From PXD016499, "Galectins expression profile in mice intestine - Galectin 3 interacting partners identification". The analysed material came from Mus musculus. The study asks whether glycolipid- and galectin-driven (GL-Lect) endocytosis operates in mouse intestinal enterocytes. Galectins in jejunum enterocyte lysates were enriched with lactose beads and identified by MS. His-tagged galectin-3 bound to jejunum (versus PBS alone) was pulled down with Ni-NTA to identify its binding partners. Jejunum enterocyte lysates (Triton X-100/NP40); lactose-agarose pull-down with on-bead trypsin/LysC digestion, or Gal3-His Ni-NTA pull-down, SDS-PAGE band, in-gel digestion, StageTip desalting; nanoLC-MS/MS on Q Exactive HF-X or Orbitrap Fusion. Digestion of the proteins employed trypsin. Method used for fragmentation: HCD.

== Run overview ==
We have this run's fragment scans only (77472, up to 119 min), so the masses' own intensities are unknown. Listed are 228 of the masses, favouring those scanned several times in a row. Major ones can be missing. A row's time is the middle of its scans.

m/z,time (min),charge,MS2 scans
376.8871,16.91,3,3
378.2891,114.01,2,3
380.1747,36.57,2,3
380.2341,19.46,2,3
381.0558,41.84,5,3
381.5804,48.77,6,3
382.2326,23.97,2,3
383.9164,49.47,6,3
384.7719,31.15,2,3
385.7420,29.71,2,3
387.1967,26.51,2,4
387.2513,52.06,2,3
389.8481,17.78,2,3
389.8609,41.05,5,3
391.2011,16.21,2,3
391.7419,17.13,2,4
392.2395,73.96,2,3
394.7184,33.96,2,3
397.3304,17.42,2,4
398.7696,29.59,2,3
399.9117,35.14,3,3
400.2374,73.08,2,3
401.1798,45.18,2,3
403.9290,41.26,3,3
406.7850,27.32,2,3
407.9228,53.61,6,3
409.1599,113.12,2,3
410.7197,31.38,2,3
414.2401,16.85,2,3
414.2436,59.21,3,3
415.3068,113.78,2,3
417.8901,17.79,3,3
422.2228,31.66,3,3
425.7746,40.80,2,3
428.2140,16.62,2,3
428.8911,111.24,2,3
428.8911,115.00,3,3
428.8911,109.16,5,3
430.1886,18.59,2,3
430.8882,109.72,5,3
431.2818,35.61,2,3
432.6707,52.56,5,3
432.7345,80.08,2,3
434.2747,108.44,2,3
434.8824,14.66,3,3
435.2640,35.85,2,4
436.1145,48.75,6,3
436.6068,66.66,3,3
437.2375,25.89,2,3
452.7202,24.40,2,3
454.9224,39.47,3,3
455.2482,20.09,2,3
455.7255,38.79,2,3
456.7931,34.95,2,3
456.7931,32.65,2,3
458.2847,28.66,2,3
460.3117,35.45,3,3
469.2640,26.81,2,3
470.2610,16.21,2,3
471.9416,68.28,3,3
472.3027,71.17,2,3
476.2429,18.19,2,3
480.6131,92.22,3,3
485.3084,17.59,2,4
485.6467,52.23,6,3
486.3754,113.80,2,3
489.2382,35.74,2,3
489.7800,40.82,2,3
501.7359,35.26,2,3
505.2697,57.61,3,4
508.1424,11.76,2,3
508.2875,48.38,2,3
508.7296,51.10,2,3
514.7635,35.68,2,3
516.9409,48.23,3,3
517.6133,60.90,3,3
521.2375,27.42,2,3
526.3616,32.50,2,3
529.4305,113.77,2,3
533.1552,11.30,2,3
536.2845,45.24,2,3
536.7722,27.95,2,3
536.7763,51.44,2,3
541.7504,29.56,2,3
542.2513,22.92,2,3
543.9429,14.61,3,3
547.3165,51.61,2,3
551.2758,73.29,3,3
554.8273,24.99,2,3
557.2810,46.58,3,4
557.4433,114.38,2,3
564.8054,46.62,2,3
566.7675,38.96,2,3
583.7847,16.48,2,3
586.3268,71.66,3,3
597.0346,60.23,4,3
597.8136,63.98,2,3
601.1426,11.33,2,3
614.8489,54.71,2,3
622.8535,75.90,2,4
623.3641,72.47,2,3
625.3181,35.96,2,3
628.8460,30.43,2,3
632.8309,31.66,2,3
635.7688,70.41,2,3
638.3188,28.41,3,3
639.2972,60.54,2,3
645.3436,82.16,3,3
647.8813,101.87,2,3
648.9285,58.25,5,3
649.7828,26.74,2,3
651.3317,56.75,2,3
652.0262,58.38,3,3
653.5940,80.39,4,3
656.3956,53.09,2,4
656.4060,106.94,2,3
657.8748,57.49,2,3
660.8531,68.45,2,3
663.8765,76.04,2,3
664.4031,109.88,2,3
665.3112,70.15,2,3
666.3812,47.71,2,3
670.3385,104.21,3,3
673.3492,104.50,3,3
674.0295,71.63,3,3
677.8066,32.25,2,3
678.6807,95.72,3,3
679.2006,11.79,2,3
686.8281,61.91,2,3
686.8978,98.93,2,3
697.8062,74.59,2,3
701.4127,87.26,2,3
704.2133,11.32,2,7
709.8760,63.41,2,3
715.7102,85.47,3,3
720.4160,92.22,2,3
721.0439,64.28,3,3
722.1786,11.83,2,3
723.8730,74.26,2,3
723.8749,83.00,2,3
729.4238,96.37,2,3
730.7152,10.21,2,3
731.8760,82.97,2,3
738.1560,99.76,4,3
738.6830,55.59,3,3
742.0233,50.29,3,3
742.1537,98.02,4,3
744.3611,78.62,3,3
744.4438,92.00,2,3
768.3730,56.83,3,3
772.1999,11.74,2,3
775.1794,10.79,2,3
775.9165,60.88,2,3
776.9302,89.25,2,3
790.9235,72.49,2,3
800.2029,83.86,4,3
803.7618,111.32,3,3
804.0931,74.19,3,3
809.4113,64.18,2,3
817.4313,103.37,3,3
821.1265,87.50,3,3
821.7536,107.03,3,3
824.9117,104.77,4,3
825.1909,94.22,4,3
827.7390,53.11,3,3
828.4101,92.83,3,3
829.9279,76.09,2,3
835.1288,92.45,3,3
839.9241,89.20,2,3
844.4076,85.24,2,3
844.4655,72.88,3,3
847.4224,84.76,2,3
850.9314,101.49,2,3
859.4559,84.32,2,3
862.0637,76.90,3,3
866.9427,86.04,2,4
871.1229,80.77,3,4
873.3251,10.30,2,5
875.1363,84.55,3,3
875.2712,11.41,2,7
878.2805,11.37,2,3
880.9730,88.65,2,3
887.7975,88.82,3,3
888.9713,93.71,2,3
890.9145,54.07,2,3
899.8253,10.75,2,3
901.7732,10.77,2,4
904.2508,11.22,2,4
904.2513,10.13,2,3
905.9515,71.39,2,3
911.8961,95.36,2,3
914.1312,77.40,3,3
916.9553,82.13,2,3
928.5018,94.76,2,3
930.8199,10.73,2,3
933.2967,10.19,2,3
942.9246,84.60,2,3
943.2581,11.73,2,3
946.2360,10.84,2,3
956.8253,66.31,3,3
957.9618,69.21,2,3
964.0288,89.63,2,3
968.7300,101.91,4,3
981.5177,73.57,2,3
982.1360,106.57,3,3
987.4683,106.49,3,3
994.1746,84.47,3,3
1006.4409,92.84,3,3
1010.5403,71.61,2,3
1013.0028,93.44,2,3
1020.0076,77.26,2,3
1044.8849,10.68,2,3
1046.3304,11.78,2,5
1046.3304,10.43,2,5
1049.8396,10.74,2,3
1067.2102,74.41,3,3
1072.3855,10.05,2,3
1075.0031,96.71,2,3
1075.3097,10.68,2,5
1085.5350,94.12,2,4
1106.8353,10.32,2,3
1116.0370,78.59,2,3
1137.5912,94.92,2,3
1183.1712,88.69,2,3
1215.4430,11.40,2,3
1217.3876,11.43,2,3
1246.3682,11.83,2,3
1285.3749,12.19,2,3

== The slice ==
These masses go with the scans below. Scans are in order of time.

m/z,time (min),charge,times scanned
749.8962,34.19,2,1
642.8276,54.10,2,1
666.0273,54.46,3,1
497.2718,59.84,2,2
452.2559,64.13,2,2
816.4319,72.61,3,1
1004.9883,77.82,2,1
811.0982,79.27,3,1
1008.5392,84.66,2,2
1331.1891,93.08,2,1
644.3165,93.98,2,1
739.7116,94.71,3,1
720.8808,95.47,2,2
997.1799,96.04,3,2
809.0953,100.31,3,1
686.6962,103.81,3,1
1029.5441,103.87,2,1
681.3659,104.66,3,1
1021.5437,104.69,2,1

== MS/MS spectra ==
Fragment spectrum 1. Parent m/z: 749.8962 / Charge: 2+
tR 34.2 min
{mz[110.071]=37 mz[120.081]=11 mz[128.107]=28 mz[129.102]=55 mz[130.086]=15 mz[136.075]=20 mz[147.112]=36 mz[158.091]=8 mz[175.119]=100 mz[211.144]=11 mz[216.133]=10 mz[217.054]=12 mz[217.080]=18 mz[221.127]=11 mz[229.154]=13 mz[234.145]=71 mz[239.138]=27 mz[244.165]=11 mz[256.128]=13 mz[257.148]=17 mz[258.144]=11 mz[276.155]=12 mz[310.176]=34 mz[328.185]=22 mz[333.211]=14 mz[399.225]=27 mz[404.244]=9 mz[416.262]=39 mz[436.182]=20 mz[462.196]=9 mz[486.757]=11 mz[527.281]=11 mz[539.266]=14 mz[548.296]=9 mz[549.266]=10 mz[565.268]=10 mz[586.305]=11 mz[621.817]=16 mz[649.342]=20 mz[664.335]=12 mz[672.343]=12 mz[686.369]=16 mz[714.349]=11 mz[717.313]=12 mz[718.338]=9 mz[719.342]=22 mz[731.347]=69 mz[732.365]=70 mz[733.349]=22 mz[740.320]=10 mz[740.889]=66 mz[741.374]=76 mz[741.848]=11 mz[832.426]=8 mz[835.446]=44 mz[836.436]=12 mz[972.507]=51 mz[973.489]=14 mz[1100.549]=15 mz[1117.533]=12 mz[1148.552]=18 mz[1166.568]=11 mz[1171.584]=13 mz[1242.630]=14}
Call: [Acetyl]-ITAAQHSVTGSAVSK (confidence 85%)
Assigned peaks: 110.071 = imm(H), 128.107 = a1, 129.102 = y1-H2O, 130.086 = y1-NH3, 147.112 = y1, 216.133 = y2-H2O, 229.154 = a2, 234.145 = y2, 239.138 = b2-H2O, 257.148 = b2, 258.144 = internal-VTG, 310.176 = b3-H2O, 328.185 = b3, 333.211 = y3, 399.225 = b4, 404.244 = y4, 486.757 = y10++, 527.281 = b5, 539.266 = b11-H2O++, 548.296 = y6, 586.305 = y12++, 621.817 = y13++, 649.342 = y7, 664.335 = b6, 672.343 = y14++, 733.349 = b7-H2O, 740.889 = prec-H2O++, 741.374 = prec-NH3++, 832.426 = b8-H2O, 835.446 = y9, 972.507 = y10, 1100.549 = y11, 1148.552 = b12-H2O, 1166.568 = b12, 1171.584 = y12, 1242.630 = y13

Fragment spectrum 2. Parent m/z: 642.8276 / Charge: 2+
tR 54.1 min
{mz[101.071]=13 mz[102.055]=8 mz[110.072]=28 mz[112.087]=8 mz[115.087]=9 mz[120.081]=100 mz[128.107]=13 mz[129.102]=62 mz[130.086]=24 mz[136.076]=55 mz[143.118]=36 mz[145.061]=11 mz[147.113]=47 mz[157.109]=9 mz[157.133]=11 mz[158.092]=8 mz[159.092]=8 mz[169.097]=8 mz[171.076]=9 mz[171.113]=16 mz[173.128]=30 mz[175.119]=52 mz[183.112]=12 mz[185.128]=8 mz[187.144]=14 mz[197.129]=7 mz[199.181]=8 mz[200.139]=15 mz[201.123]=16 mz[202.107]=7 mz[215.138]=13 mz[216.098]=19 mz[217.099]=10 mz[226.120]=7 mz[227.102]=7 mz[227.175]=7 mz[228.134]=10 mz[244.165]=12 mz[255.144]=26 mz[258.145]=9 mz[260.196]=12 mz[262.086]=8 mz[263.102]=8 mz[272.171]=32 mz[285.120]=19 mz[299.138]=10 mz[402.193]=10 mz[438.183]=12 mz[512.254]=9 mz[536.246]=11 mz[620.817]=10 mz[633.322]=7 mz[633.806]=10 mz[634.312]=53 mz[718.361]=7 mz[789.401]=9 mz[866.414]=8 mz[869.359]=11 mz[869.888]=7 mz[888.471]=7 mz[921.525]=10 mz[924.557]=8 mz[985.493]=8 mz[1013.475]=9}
Call: REFANFTFPR (confidence 90%)
Assigned peaks: 102.055 = imm(E), 112.087 = imm(R-NH3), 120.081 = imm(F), 157.109 = y1-H2O, 158.092 = y1-NH3, 175.119 = y1, 255.144 = y2-NH3, 272.171 = y2, 634.312 = prec-NH3++, 866.414 = b7, 985.493 = a8, 1013.475 = b8

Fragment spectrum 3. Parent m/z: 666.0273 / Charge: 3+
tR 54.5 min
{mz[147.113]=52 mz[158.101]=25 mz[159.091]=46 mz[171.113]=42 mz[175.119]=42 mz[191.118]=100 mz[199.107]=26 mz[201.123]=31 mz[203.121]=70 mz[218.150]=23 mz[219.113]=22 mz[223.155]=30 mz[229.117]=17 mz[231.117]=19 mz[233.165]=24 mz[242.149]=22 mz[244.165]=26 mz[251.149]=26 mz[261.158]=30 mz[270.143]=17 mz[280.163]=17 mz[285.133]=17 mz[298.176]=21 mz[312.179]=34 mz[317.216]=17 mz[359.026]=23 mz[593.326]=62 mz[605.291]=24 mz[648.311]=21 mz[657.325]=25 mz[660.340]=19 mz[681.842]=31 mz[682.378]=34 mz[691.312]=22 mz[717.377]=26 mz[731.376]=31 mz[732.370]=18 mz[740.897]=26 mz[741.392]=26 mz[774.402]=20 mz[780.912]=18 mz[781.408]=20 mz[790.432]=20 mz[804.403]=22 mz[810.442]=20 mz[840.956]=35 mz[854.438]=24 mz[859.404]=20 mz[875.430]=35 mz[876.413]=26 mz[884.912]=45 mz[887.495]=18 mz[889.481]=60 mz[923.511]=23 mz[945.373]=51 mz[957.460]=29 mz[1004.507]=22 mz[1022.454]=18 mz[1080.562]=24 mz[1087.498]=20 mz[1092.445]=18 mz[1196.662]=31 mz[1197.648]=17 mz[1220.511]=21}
Call: AFPTVFHSSLVQHEVVAK (confidence 99%)
Assigned peaks: 147.113 = y1, 191.118 = a2, 201.123 = y2-NH3, 218.150 = y2, 219.113 = b2, 280.163 = internal-PTV-H2O, 298.176 = internal-PTV, 317.216 = y3, 593.326 = y16+++, 740.897 = y13++, 741.392 = y13++ 13C, 790.432 = y14++, 810.442 = y7, 840.956 = y15++, 889.481 = y16++, 1196.662 = y11

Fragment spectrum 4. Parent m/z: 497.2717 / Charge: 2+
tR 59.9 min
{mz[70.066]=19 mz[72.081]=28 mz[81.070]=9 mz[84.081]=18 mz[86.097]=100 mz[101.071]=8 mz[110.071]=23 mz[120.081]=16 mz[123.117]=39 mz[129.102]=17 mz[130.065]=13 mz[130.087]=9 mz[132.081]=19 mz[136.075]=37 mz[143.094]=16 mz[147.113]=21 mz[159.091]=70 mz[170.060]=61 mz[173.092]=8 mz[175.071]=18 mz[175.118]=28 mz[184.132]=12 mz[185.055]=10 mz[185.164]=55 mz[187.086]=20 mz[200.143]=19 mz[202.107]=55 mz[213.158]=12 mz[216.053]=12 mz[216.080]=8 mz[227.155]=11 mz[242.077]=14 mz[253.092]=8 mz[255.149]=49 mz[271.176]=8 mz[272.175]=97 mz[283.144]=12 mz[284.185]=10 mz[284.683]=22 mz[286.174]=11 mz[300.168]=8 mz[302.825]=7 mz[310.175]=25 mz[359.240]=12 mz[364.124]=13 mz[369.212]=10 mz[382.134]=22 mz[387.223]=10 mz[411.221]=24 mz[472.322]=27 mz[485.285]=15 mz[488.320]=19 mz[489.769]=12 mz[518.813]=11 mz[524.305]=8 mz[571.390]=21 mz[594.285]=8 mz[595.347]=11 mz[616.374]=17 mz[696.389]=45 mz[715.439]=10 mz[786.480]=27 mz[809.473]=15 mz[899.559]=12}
Call: DSGYVIALR (confidence 99%)
Assigned peaks: 72.081 = imm(V), 86.097 = imm(L/I), 136.075 = imm(Y), 175.071 = a2, 175.118 = y1, 185.055 = b2-H2O, 242.077 = b3-H2O, 271.176 = y2-NH3, 359.240 = y3, 472.322 = y4, 571.390 = y5

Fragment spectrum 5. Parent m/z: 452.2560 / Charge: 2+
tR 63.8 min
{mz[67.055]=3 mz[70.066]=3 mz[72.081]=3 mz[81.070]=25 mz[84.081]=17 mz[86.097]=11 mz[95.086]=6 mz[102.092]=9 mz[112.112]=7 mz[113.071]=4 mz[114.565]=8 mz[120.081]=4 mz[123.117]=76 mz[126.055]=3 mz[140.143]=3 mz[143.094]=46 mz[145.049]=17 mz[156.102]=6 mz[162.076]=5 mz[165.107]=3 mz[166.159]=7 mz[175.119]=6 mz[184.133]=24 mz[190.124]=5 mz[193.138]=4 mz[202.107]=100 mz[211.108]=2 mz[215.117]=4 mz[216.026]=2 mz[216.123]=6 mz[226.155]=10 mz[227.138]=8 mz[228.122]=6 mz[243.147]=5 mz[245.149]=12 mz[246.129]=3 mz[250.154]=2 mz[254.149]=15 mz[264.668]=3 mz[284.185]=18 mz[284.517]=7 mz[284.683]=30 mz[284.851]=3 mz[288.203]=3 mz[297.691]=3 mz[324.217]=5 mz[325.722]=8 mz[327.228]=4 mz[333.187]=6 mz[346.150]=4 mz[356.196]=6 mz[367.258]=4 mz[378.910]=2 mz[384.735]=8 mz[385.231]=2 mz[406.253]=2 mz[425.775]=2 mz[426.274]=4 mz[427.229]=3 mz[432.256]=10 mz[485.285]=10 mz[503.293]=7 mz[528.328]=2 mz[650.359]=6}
Call: [Delta:H(2)C(2)]-LNFAVASR (confidence 75%)
Assigned peaks: 72.081 = imm(V), 86.097 = imm(L/I), 112.112 = a1, 120.081 = imm(F), 175.119 = y1, 226.155 = a2, 243.147 = y5-H2O++, 254.149 = b2, 333.187 = y3, 432.256 = y4, 485.285 = y5-H2O, 503.293 = y5, 650.359 = y6

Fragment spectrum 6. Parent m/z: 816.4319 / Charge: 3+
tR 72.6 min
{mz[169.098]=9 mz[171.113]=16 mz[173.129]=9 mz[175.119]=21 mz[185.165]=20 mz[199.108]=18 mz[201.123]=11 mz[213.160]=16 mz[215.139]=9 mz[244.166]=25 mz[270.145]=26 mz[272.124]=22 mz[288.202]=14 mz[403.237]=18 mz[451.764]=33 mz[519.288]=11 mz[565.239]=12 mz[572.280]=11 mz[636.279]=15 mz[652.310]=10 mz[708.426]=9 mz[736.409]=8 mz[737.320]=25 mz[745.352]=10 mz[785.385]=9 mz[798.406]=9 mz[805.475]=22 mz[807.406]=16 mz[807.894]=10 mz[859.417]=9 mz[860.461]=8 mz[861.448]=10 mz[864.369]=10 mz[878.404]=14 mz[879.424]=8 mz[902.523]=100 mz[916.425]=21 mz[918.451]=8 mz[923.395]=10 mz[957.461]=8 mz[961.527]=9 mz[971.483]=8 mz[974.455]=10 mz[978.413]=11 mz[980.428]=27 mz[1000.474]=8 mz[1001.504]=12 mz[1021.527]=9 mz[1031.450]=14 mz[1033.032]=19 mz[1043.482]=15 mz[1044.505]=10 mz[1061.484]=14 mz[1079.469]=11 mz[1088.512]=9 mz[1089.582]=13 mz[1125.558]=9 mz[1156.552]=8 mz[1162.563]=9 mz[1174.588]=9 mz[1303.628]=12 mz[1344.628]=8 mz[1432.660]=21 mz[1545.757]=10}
Call: SVLDHTSSFSLEELPPPVHLSR (confidence 90%)
Assigned peaks: 169.098 = b2-H2O, 175.119 = y1, 403.237 = y7++, 451.764 = y8++, 652.310 = b12++, 708.426 = y6, 805.475 = y7, 902.523 = y8, 974.455 = b9, 1043.482 = b10-H2O, 1061.484 = b10, 1156.552 = b11-H2O, 1174.588 = b11, 1303.628 = b12, 1432.660 = b13, 1545.757 = b14

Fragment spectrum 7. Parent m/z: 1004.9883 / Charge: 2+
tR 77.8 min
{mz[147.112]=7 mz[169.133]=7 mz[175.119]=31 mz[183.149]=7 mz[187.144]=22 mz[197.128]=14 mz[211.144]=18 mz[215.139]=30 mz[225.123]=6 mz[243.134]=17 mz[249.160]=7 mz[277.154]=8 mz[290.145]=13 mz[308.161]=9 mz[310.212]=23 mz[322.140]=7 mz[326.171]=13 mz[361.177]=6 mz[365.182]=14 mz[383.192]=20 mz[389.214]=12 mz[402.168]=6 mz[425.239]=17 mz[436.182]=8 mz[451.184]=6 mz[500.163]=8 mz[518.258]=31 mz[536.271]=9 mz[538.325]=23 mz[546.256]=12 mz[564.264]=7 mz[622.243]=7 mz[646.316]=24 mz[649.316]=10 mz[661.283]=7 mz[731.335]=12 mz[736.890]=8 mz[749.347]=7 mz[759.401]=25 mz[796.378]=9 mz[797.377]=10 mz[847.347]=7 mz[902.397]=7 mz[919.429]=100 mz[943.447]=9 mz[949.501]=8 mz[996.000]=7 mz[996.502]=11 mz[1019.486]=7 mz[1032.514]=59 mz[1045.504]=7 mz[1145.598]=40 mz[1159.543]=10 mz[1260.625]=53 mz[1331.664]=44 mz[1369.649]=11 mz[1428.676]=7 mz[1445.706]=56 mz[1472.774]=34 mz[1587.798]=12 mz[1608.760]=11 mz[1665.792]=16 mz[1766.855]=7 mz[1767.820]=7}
Call: ELTGYNADLIC[Carbamidomethyl]LQEVDR (confidence 99%)
Assigned peaks: 175.119 = y1, 215.139 = a2, 225.123 = b2-H2O, 243.134 = b2, 290.145 = y2, 322.140 = internal-TGY, 326.171 = b3-H2O, 383.192 = b4-H2O, 389.214 = y3, 436.182 = internal-TGYN, 518.258 = y4, 536.271 = a5, 546.256 = b5-H2O, 564.264 = b5, 646.316 = y5, 661.283 = b6-NH3, 731.335 = b7-H2O, 749.347 = b7, 759.401 = y6, 796.378 = y13-NH3++, 847.347 = b8-NH3, 902.397 = y7-NH3, 919.429 = y7, 1032.514 = y8, 1145.598 = y9, 1260.625 = y10, 1331.664 = y11, 1428.676 = y12-NH3, 1445.706 = y12, 1608.760 = y13, 1665.792 = y14

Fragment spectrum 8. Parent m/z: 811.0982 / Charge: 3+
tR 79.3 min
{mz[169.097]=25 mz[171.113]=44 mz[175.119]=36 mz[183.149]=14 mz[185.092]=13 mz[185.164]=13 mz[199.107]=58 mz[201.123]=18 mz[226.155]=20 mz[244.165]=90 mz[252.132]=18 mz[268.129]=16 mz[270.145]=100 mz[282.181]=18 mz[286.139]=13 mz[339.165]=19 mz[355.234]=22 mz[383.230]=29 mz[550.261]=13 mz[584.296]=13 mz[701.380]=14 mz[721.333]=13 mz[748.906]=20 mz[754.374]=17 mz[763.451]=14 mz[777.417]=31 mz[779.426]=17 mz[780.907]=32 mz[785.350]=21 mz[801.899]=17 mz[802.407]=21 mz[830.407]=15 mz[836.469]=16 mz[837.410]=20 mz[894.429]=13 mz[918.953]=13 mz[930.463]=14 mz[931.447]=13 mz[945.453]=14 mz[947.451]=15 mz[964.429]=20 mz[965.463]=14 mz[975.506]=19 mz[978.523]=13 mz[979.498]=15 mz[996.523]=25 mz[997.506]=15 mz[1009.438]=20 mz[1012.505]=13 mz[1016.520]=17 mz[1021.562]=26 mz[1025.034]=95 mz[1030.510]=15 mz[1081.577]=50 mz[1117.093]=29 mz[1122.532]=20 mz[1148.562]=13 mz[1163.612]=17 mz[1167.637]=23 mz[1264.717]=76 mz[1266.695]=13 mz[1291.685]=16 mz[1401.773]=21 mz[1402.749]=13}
Call: TPALGGDYVGVHPMGLFFSLKPK (confidence 99%)
Assigned peaks: 169.097 = internal-PA, 171.113 = a2, 199.107 = b2, 201.123 = internal-SL, 226.155 = y2-H2O, 244.165 = y2, 252.132 = b3-H2O, 270.145 = b3, 282.181 = internal-PAL, 355.234 = y3-NH3, 383.230 = b4, 584.296 = b12++, 701.380 = y12++, 777.417 = y22+++, 779.426 = y14++, 930.463 = b18++, 931.447 = b10, 996.523 = y18++, 1012.505 = b11-H2O, 1016.520 = y19-NH3++, 1025.034 = y19++, 1030.510 = b11, 1081.577 = y20++, 1117.093 = y21++, 1264.717 = y11, 1401.773 = y12

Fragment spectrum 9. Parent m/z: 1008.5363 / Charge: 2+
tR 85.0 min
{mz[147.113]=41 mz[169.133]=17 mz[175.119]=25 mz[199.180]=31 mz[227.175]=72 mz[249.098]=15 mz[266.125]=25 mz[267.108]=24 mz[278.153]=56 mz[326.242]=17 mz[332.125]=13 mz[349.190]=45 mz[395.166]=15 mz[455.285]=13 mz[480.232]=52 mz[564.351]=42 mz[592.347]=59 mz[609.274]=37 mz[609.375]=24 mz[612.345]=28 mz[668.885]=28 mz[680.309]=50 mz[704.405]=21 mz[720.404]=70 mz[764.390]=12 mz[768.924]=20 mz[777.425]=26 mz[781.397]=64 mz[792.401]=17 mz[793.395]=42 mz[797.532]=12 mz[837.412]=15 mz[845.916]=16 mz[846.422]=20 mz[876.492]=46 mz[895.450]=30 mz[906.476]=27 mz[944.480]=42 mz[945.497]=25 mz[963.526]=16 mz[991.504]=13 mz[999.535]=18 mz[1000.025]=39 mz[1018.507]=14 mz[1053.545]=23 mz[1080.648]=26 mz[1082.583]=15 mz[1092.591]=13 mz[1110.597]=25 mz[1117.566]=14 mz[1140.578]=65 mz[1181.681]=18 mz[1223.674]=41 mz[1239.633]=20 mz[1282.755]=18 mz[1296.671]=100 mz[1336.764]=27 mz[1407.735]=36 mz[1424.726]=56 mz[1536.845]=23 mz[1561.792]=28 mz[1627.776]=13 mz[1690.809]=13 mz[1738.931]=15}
Call: LLVEHQGVSFLLAEMAMK (confidence 99%)
Assigned peaks: 147.113 = y1, 199.180 = a2, 227.175 = b2, 249.098 = internal-EH-H2O, 266.125 = internal-HQ, 267.108 = internal-EH, 278.153 = y2, 326.242 = b3, 332.125 = internal-AEM, 349.190 = y3, 395.166 = internal-EHQ, 455.285 = b4, 480.232 = y4, 564.351 = a5, 592.347 = b5, 609.274 = y5, 612.345 = b11++, 668.885 = b12++, 680.309 = y6, 704.405 = b13++, 720.404 = b6, 768.924 = b14++, 777.425 = b7, 781.397 = y14++, 793.395 = y7, 837.412 = y15-NH3++, 845.916 = y15++, 846.422 = y15++ 13C, 876.492 = b8, 895.450 = y16++, 906.476 = y8, 963.526 = b9, 999.535 = prec-H2O++, 1000.025 = prec-NH3++, 1053.545 = y9, 1092.591 = b10-H2O, 1110.597 = b10, 1140.578 = y10, 1223.674 = b11, 1239.633 = y11, 1296.671 = y12, 1336.764 = b12, 1424.726 = y13, 1536.845 = b14, 1561.792 = y14, 1690.809 = y15, 1738.931 = b16

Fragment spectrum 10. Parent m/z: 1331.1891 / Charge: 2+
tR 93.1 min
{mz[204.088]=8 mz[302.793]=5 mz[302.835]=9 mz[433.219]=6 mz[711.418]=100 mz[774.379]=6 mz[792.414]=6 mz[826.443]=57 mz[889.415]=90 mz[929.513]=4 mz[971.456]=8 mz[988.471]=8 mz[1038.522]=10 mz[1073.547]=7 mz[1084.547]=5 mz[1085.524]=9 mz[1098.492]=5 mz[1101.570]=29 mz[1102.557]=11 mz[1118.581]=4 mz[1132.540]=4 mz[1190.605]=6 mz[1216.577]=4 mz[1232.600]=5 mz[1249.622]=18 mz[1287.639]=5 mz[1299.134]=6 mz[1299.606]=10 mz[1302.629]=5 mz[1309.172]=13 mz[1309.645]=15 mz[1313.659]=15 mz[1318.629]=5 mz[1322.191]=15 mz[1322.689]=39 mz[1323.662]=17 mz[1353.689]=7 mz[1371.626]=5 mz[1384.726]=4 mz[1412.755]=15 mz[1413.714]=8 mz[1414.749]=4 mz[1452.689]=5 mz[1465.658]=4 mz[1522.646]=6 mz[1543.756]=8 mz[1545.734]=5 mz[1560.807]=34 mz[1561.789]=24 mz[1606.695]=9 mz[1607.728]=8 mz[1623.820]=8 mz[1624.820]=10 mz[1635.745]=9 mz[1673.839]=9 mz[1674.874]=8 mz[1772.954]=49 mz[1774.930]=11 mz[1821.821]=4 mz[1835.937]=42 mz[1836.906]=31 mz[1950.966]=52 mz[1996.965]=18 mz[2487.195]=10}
Call: FRENVQDVLPTLPNPDDYFLLR (confidence 90%)
Assigned peaks: 433.219 = b3, 711.418 = y5, 774.379 = b6, 826.443 = y6, 889.415 = b7, 971.456 = b8-NH3, 988.471 = b8, 1038.522 = y8, 1084.547 = b9-NH3, 1101.570 = b9, 1232.600 = y10-NH3, 1249.622 = y10, 1322.191 = prec-H2O++, 1322.689 = prec-NH3++, 1412.755 = b12, 1543.756 = y13-NH3, 1560.807 = y13, 1772.954 = y15, 1835.937 = b16, 1950.966 = b17

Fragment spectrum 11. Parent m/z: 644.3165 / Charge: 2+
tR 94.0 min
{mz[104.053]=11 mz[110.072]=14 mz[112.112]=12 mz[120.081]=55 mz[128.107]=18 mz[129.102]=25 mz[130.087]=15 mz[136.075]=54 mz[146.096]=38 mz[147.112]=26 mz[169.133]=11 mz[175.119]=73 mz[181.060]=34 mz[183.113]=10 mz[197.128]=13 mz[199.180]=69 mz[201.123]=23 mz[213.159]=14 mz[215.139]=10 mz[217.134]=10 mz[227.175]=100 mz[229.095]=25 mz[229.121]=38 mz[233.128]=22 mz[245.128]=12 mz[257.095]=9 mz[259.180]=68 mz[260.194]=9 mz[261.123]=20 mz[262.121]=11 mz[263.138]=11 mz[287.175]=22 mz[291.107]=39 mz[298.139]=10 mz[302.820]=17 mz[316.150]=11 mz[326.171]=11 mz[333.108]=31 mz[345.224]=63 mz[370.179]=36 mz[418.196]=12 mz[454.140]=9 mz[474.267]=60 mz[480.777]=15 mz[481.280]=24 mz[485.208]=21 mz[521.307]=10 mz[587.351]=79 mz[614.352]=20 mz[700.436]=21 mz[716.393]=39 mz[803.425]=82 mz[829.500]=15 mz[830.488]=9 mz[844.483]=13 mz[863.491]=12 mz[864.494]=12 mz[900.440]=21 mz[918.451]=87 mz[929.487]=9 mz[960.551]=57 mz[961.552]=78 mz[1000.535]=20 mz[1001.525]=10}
Call: C[Pyro-carbamidomethyl]ILDSELEGIR (confidence 75%)
Assigned peaks: 175.119 = y1, 257.095 = b2, 298.139 = internal-LDS-H2O, 316.150 = internal-LDS, 345.224 = y3, 370.179 = b3, 474.267 = y4, 485.208 = b4, 587.351 = y5, 716.393 = y6, 803.425 = y7, 900.440 = y8-H2O, 918.451 = y8

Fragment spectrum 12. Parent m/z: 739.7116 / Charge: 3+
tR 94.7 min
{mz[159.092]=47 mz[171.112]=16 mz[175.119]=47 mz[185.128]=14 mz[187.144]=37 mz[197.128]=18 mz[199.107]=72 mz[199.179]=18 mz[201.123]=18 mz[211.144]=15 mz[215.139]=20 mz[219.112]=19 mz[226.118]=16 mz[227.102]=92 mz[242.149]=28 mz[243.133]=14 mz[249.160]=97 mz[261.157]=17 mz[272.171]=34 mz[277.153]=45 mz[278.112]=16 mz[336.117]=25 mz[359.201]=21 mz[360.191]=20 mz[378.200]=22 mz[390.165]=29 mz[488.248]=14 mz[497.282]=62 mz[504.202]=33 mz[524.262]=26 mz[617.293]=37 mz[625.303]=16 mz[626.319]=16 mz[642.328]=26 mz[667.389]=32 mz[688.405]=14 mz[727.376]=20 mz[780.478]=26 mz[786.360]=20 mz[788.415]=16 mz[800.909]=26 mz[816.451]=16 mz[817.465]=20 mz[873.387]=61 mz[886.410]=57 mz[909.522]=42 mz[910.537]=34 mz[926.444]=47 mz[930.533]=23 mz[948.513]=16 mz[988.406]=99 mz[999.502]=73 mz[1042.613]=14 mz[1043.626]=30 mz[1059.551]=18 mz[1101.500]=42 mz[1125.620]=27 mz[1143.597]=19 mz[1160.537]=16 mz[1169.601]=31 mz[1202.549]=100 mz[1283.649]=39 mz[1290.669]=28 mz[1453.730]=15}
Call: [Delta:H(2)C(2)]-EAYNLFAVNGILFNHESPR (confidence 90%)
Assigned peaks: 175.119 = y1, 199.107 = a2, 227.102 = b2, 272.171 = y2, 359.201 = y3, 390.165 = b3, 488.248 = y4, 504.202 = b4, 617.293 = b5, 625.303 = y5, 642.328 = y11++, 727.376 = y13++, 800.909 = y14++, 886.410 = y7, 999.502 = y8, 1169.601 = y10, 1283.649 = y11, 1453.730 = y13

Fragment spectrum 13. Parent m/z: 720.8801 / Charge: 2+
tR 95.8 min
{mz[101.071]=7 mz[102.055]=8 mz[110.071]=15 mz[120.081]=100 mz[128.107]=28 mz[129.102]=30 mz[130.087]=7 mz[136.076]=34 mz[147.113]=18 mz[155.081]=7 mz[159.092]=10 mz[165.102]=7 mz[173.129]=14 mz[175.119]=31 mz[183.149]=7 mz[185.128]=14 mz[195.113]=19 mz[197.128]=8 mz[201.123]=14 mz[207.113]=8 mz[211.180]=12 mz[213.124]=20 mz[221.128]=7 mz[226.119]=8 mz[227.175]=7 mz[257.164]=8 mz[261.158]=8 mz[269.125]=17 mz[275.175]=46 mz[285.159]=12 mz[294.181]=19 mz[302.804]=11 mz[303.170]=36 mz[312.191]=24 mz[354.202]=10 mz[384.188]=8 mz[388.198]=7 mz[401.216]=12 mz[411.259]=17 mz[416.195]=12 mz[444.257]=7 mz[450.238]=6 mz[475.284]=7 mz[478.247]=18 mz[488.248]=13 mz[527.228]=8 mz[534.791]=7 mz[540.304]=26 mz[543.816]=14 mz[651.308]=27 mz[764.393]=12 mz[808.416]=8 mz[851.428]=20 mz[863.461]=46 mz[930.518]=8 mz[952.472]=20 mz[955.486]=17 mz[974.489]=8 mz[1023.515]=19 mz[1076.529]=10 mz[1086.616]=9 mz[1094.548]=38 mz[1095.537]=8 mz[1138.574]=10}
Call: [Acetyl]-LFFQPYQAGLSK (confidence 75%)
Assigned peaks: 101.071 = imm(Q), 120.081 = imm(F), 128.107 = a1, 129.102 = y1-H2O, 130.087 = y1-NH3, 136.076 = imm(Y), 147.113 = y1, 275.175 = a2, 285.159 = b2-H2O, 303.170 = b2, 450.238 = b3, 475.284 = y5, 863.461 = y8, 974.489 = y9-NH3, 1076.529 = b9-H2O, 1138.574 = y10

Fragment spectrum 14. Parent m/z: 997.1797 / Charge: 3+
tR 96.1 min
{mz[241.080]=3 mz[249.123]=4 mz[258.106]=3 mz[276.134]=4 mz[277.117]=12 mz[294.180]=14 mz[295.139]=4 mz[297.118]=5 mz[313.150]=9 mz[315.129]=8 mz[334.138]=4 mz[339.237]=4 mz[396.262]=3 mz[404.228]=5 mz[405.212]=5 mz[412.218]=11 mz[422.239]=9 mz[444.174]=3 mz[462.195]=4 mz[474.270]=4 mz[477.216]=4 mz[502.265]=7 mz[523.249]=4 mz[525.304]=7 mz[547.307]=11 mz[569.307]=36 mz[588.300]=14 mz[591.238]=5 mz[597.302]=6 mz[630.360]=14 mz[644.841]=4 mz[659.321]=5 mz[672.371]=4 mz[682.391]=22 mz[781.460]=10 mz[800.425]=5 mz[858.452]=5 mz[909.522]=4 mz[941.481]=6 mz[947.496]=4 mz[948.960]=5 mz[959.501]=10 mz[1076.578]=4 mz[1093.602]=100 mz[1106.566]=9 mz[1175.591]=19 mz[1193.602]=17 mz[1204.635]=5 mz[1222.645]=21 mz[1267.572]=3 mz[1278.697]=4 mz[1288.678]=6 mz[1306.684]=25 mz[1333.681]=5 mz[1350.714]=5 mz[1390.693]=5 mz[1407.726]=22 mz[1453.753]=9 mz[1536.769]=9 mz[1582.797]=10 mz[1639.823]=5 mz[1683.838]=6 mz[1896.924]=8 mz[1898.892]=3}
Call: FSGPLKPMTFSIFEGQEPSQVIFQFK (confidence 99%)
Assigned peaks: 249.123 = internal-TF, 258.106 = internal-QE, 276.134 = internal-FQ, 277.117 = internal-FE, 294.180 = y2, 295.139 = internal-PSQ-H2O, 297.118 = internal-EGQ-H2O, 313.150 = internal-PSQ, 315.129 = internal-EGQ, 334.138 = internal-FEG, 339.237 = internal-PLK, 396.262 = internal-GPLK, 404.228 = y3-H2O, 405.212 = y3-NH3, 412.218 = internal-PSQV, 422.239 = y3, 444.174 = internal-EGQE, 462.195 = internal-FEGQ, 474.270 = a5, 477.216 = internal-PMTF, 502.265 = b5, 525.304 = internal-PSQVI, 547.307 = y9++, 569.307 = y4, 588.300 = b11-H2O++, 597.302 = b11++, 630.360 = b6, 644.841 = b12-H2O++, 672.371 = internal-PSQVIF, 682.391 = y5, 781.460 = y6, 858.452 = b8, 909.522 = y7, 948.960 = b17++, 959.501 = b9, 1076.578 = y9-NH3, 1093.602 = y9, 1106.566 = b10, 1175.591 = b11-H2O, 1193.602 = b11, 1204.635 = y10-H2O, 1222.645 = y10, 1278.697 = a12, 1288.678 = b12-H2O, 1306.684 = b12, 1333.681 = y11-NH3, 1350.714 = y11, 1390.693 = y12-NH3, 1407.726 = y12, 1453.753 = b13, 1536.769 = y13, 1582.797 = b14, 1639.823 = b15, 1683.838 = y14, 1896.924 = b17

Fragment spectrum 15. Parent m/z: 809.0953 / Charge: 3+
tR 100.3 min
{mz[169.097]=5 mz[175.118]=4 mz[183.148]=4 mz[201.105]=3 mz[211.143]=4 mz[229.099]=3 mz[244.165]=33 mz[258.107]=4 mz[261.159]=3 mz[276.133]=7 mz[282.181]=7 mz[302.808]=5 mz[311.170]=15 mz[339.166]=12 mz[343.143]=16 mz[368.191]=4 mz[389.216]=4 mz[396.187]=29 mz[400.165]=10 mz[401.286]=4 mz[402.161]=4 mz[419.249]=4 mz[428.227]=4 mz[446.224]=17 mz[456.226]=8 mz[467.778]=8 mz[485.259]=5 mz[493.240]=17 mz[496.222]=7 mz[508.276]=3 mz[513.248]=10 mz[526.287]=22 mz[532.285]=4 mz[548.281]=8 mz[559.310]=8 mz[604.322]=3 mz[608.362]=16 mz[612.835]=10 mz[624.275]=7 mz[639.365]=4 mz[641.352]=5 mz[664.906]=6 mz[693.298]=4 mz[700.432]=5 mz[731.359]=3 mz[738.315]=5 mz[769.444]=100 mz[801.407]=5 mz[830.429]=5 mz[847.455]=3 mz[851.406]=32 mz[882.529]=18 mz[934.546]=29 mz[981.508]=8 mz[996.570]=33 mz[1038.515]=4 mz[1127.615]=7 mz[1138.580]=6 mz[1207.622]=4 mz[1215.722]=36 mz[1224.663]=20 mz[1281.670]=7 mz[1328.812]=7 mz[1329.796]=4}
Call: GSQEC[Carbamidomethyl]FQFILPALPHAIDLLR (confidence 90%)
Assigned peaks: 175.118 = y1, 401.286 = y3, 402.161 = b4, 419.249 = y7++, 467.778 = y8++, 608.362 = y11++, 664.906 = y12++, 700.432 = y6, 934.546 = y8, 1215.722 = y11, 1328.812 = y12

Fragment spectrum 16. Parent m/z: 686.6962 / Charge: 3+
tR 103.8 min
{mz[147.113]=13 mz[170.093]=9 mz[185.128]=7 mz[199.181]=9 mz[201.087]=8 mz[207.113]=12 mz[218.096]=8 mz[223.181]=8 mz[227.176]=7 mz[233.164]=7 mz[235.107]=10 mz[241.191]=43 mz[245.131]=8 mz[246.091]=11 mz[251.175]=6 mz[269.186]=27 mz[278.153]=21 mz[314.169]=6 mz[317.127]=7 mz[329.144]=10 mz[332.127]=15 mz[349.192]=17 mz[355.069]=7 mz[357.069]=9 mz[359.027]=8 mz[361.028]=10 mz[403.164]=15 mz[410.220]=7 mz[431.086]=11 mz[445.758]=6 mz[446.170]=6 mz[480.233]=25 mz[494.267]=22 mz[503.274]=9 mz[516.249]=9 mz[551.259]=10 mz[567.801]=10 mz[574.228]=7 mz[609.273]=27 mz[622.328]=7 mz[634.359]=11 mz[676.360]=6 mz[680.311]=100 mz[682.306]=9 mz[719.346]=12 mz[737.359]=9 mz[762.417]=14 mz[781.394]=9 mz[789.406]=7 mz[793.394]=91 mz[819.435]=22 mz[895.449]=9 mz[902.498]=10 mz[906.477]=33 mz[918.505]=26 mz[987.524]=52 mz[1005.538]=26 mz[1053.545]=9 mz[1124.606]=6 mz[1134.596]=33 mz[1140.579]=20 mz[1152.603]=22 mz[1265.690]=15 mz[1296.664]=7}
Against scan 9, this peptide measures about 42.01 Da heavier. The peaks in common include scan 9's y6, y7, y8, y9, y10, y12, y14++ and y16++. Shifted by that mass: that scan's b2 to 269.186, b5 to 634.359, b6 to 762.417, b7 to 819.435, b8 to 918.505.
Call: [Acetyl]-LLVEHQGVSFLLAEMAMK (confidence 75%)
Assigned peaks: 147.113 = y1, 185.128 = internal-LA, 199.181 = internal-LL-CO, 201.087 = internal-AE, 207.113 = internal-SF-CO, 227.176 = internal-LL, 235.107 = internal-SF, 241.191 = a2, 251.175 = b2-H2O, 269.186 = b2, 278.153 = y2, 314.169 = internal-LAE, 332.127 = internal-AEM, 349.192 = y3, 403.164 = internal-AEMA, 410.220 = b7++, 480.233 = y4, 494.267 = b9-H2O++, 503.274 = b9++, 567.801 = b10-H2O++, 609.273 = y5, 634.359 = b5, 680.311 = y6, 762.417 = b6, 781.394 = y14++, 793.394 = y7, 819.435 = b7, 895.449 = y16++, 906.477 = y8, 918.505 = b8, 987.524 = b9-H2O, 1005.538 = b9, 1053.545 = y9, 1124.606 = a10, 1134.596 = b10-H2O, 1140.579 = y10, 1152.603 = b10, 1265.690 = b11, 1296.664 = y12

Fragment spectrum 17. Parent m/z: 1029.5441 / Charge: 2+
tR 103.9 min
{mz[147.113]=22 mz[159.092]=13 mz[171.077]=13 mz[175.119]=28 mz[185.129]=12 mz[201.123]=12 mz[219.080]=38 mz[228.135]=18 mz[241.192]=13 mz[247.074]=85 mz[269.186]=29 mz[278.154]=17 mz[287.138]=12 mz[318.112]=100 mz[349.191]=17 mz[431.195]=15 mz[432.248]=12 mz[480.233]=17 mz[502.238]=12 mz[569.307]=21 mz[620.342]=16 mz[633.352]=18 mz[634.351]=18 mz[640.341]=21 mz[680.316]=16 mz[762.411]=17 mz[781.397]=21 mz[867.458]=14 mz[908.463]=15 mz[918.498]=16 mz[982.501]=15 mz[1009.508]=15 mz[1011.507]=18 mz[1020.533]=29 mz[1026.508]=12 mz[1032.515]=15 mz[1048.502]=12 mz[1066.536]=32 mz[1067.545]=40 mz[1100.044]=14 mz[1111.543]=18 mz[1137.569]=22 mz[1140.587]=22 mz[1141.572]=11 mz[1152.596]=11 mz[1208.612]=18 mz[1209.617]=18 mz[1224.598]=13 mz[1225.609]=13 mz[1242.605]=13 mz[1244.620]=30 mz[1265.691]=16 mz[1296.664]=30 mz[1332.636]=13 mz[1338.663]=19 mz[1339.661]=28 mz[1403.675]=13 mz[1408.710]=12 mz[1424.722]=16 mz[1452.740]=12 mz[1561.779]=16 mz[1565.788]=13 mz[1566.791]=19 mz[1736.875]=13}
Relative to scan 9, this peptide measures about 42.02 Da heavier. Shared peaks include that scan's y3, y4, y6, y10, y12, y13, y14 and y14++. Moved by the same mass: scan 9's b2 to 269.186, b5 to 634.351, b6 to 762.411, b8 to 918.498, b10 to 1152.596.
Call: [Acetyl]-LLVEHQGVSFLLAEMAMK (confidence 75%)
Assigned peaks: 147.113 = y1, 241.192 = a2, 269.186 = b2, 278.154 = y2, 349.191 = y3, 480.233 = y4, 633.352 = b11++, 634.351 = b5, 680.316 = y6, 762.411 = b6, 781.397 = y14++, 918.498 = b8, 1020.533 = prec-H2O++, 1140.587 = y10, 1152.596 = b10, 1265.691 = b11, 1296.664 = y12, 1424.722 = y13, 1561.779 = y14

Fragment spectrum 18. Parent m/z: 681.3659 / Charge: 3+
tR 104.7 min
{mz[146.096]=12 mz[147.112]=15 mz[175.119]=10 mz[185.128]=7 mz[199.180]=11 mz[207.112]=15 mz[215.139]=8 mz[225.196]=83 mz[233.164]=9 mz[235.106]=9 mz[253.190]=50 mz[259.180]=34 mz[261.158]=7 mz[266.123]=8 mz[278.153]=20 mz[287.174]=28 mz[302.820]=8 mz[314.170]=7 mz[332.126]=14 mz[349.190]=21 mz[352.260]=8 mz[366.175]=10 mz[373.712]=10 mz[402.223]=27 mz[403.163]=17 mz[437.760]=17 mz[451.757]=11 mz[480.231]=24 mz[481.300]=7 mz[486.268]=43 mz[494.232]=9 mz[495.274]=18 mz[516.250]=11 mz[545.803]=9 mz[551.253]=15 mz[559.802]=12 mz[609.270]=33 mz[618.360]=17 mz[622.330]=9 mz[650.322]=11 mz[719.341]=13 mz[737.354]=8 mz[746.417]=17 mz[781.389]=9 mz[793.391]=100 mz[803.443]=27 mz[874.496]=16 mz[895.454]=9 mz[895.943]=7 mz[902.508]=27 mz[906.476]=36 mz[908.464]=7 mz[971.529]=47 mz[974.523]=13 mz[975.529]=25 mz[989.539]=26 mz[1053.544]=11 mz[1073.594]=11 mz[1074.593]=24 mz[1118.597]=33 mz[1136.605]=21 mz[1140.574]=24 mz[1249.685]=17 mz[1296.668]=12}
Against scan 9, this peptide measures about 26.02 Da heavier. Shared peaks include that scan's y5, y7, y8, y9, y10, y12, y14++ and y16++. Shifted by that mass: that scan's b2 to 253.190, b3 to 352.260, b4 to 481.300, b5 to 618.360, b6 to 746.417.
Call: [Delta:H(2)C(2)]-LLVEHQGVSFLLAEMAMK (confidence 80%)
Assigned peaks: 147.112 = y1, 185.128 = internal-LA, 207.112 = internal-SF-CO, 225.196 = a2, 233.164 = internal-FL-CO, 235.106 = internal-SF, 253.190 = b2, 261.158 = internal-FL, 266.123 = internal-HQ, 278.153 = y2, 314.170 = internal-LAE, 332.126 = internal-AEM, 349.190 = y3, 352.260 = b3, 366.175 = internal-VEH, 373.712 = b6++, 402.223 = b7++, 403.163 = internal-AEMA, 451.757 = b8++, 480.231 = y4, 481.300 = b4, 486.268 = b9-H2O++, 494.232 = internal-VEHQ, 495.274 = b9++, 559.802 = b10-H2O++, 609.270 = y5, 618.360 = b5, 746.417 = b6, 781.389 = y14++, 793.391 = y7, 803.443 = b7, 895.454 = y16++, 902.508 = b8, 906.476 = y8, 971.529 = b9-H2O, 989.539 = b9, 1053.544 = y9, 1118.597 = b10-H2O, 1136.605 = b10, 1140.574 = y10, 1249.685 = b11, 1296.668 = y12

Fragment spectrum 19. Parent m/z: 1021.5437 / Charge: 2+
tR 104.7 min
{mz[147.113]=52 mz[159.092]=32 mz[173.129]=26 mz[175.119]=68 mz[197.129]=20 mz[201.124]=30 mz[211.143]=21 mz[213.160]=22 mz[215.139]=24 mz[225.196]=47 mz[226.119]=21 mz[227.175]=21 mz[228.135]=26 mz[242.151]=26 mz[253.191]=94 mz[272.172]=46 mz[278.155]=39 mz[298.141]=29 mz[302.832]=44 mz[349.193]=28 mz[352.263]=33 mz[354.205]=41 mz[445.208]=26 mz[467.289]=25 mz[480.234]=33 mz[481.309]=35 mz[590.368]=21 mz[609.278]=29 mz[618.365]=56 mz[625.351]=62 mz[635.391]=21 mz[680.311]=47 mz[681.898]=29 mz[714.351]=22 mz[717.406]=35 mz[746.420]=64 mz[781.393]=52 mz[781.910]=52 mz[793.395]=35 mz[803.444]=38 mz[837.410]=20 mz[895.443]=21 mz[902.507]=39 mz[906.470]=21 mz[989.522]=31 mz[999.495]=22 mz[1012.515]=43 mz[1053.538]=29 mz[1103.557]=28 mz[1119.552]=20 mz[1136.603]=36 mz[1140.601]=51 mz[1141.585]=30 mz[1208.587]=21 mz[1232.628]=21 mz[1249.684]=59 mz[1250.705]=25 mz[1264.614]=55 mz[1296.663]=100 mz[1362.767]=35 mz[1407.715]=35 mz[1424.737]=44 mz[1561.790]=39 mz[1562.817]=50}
Against scan 9, the neutral mass is about 26.01 Da heavier. Recurring here: that scan's y8, y9, y10, y12, y13, y14, y14++ and y16++. Moved by the same mass: scan 9's b2 to 253.191, b3 to 352.263, b4 to 481.309, b5 to 618.365, b6 to 746.420.
Call: [Delta:H(2)C(2)]-LLVEHQGVSFLLAEMAMK (confidence 80%)
Assigned peaks: 147.113 = y1, 213.160 = internal-LV, 225.196 = a2, 227.175 = internal-LL, 253.191 = b2, 278.155 = y2, 349.193 = y3, 352.263 = b3, 480.234 = y4, 481.309 = b4, 590.368 = a5, 609.278 = y5, 618.365 = b5, 625.351 = b11++, 680.311 = y6, 681.898 = b12++, 717.406 = b13++, 746.420 = b6, 781.393 = y14++, 793.395 = y7, 803.444 = b7, 837.410 = y15-NH3++, 895.443 = y16++, 902.507 = b8, 906.470 = y8, 989.522 = b9, 1053.538 = y9, 1136.603 = b10, 1140.601 = y10, 1249.684 = b11, 1296.663 = y12, 1362.767 = b12, 1407.715 = y13-NH3, 1424.737 = y13, 1561.790 = y14

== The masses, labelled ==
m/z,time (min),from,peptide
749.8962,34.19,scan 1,[Acetyl]-ITAAQHSVTGSAVSK
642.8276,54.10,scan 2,REFANFTFPR
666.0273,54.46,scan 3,AFPTVFHSSLVQHEVVAK
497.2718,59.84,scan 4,DSGYVIALR
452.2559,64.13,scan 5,[Delta:H(2)C(2)]-LNFAVASR (uncertain)
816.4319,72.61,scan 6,SVLDHTSSFSLEELPPPVHLSR
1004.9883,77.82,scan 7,ELTGYNADLIC[Carbamidomethyl]LQEVDR
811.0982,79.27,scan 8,TPALGGDYVGVHPMGLFFSLKPK
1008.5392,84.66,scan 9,LLVEHQGVSFLLAEMAMK
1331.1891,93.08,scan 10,FRENVQDVLPTLPNPDDYFLLR
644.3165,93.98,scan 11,C[Pyro-carbamidomethyl]ILDSELEGIR (uncertain)
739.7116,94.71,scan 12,[Delta:H(2)C(2)]-EAYNLFAVNGILFNHESPR
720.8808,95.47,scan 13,[Acetyl]-LFFQPYQAGLSK (uncertain)
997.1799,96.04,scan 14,FSGPLKPMTFSIFEGQEPSQVIFQFK
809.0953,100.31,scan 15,GSQEC[Carbamidomethyl]FQFILPALPHAIDLLR
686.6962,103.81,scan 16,[Acetyl]-LLVEHQGVSFLLAEMAMK (uncertain)
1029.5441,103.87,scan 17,[Acetyl]-LLVEHQGVSFLLAEMAMK (uncertain)
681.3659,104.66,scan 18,[Delta:H(2)C(2)]-LLVEHQGVSFLLAEMAMK (uncertain)
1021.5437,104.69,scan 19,[Delta:H(2)C(2)]-LLVEHQGVSFLLAEMAMK (uncertain)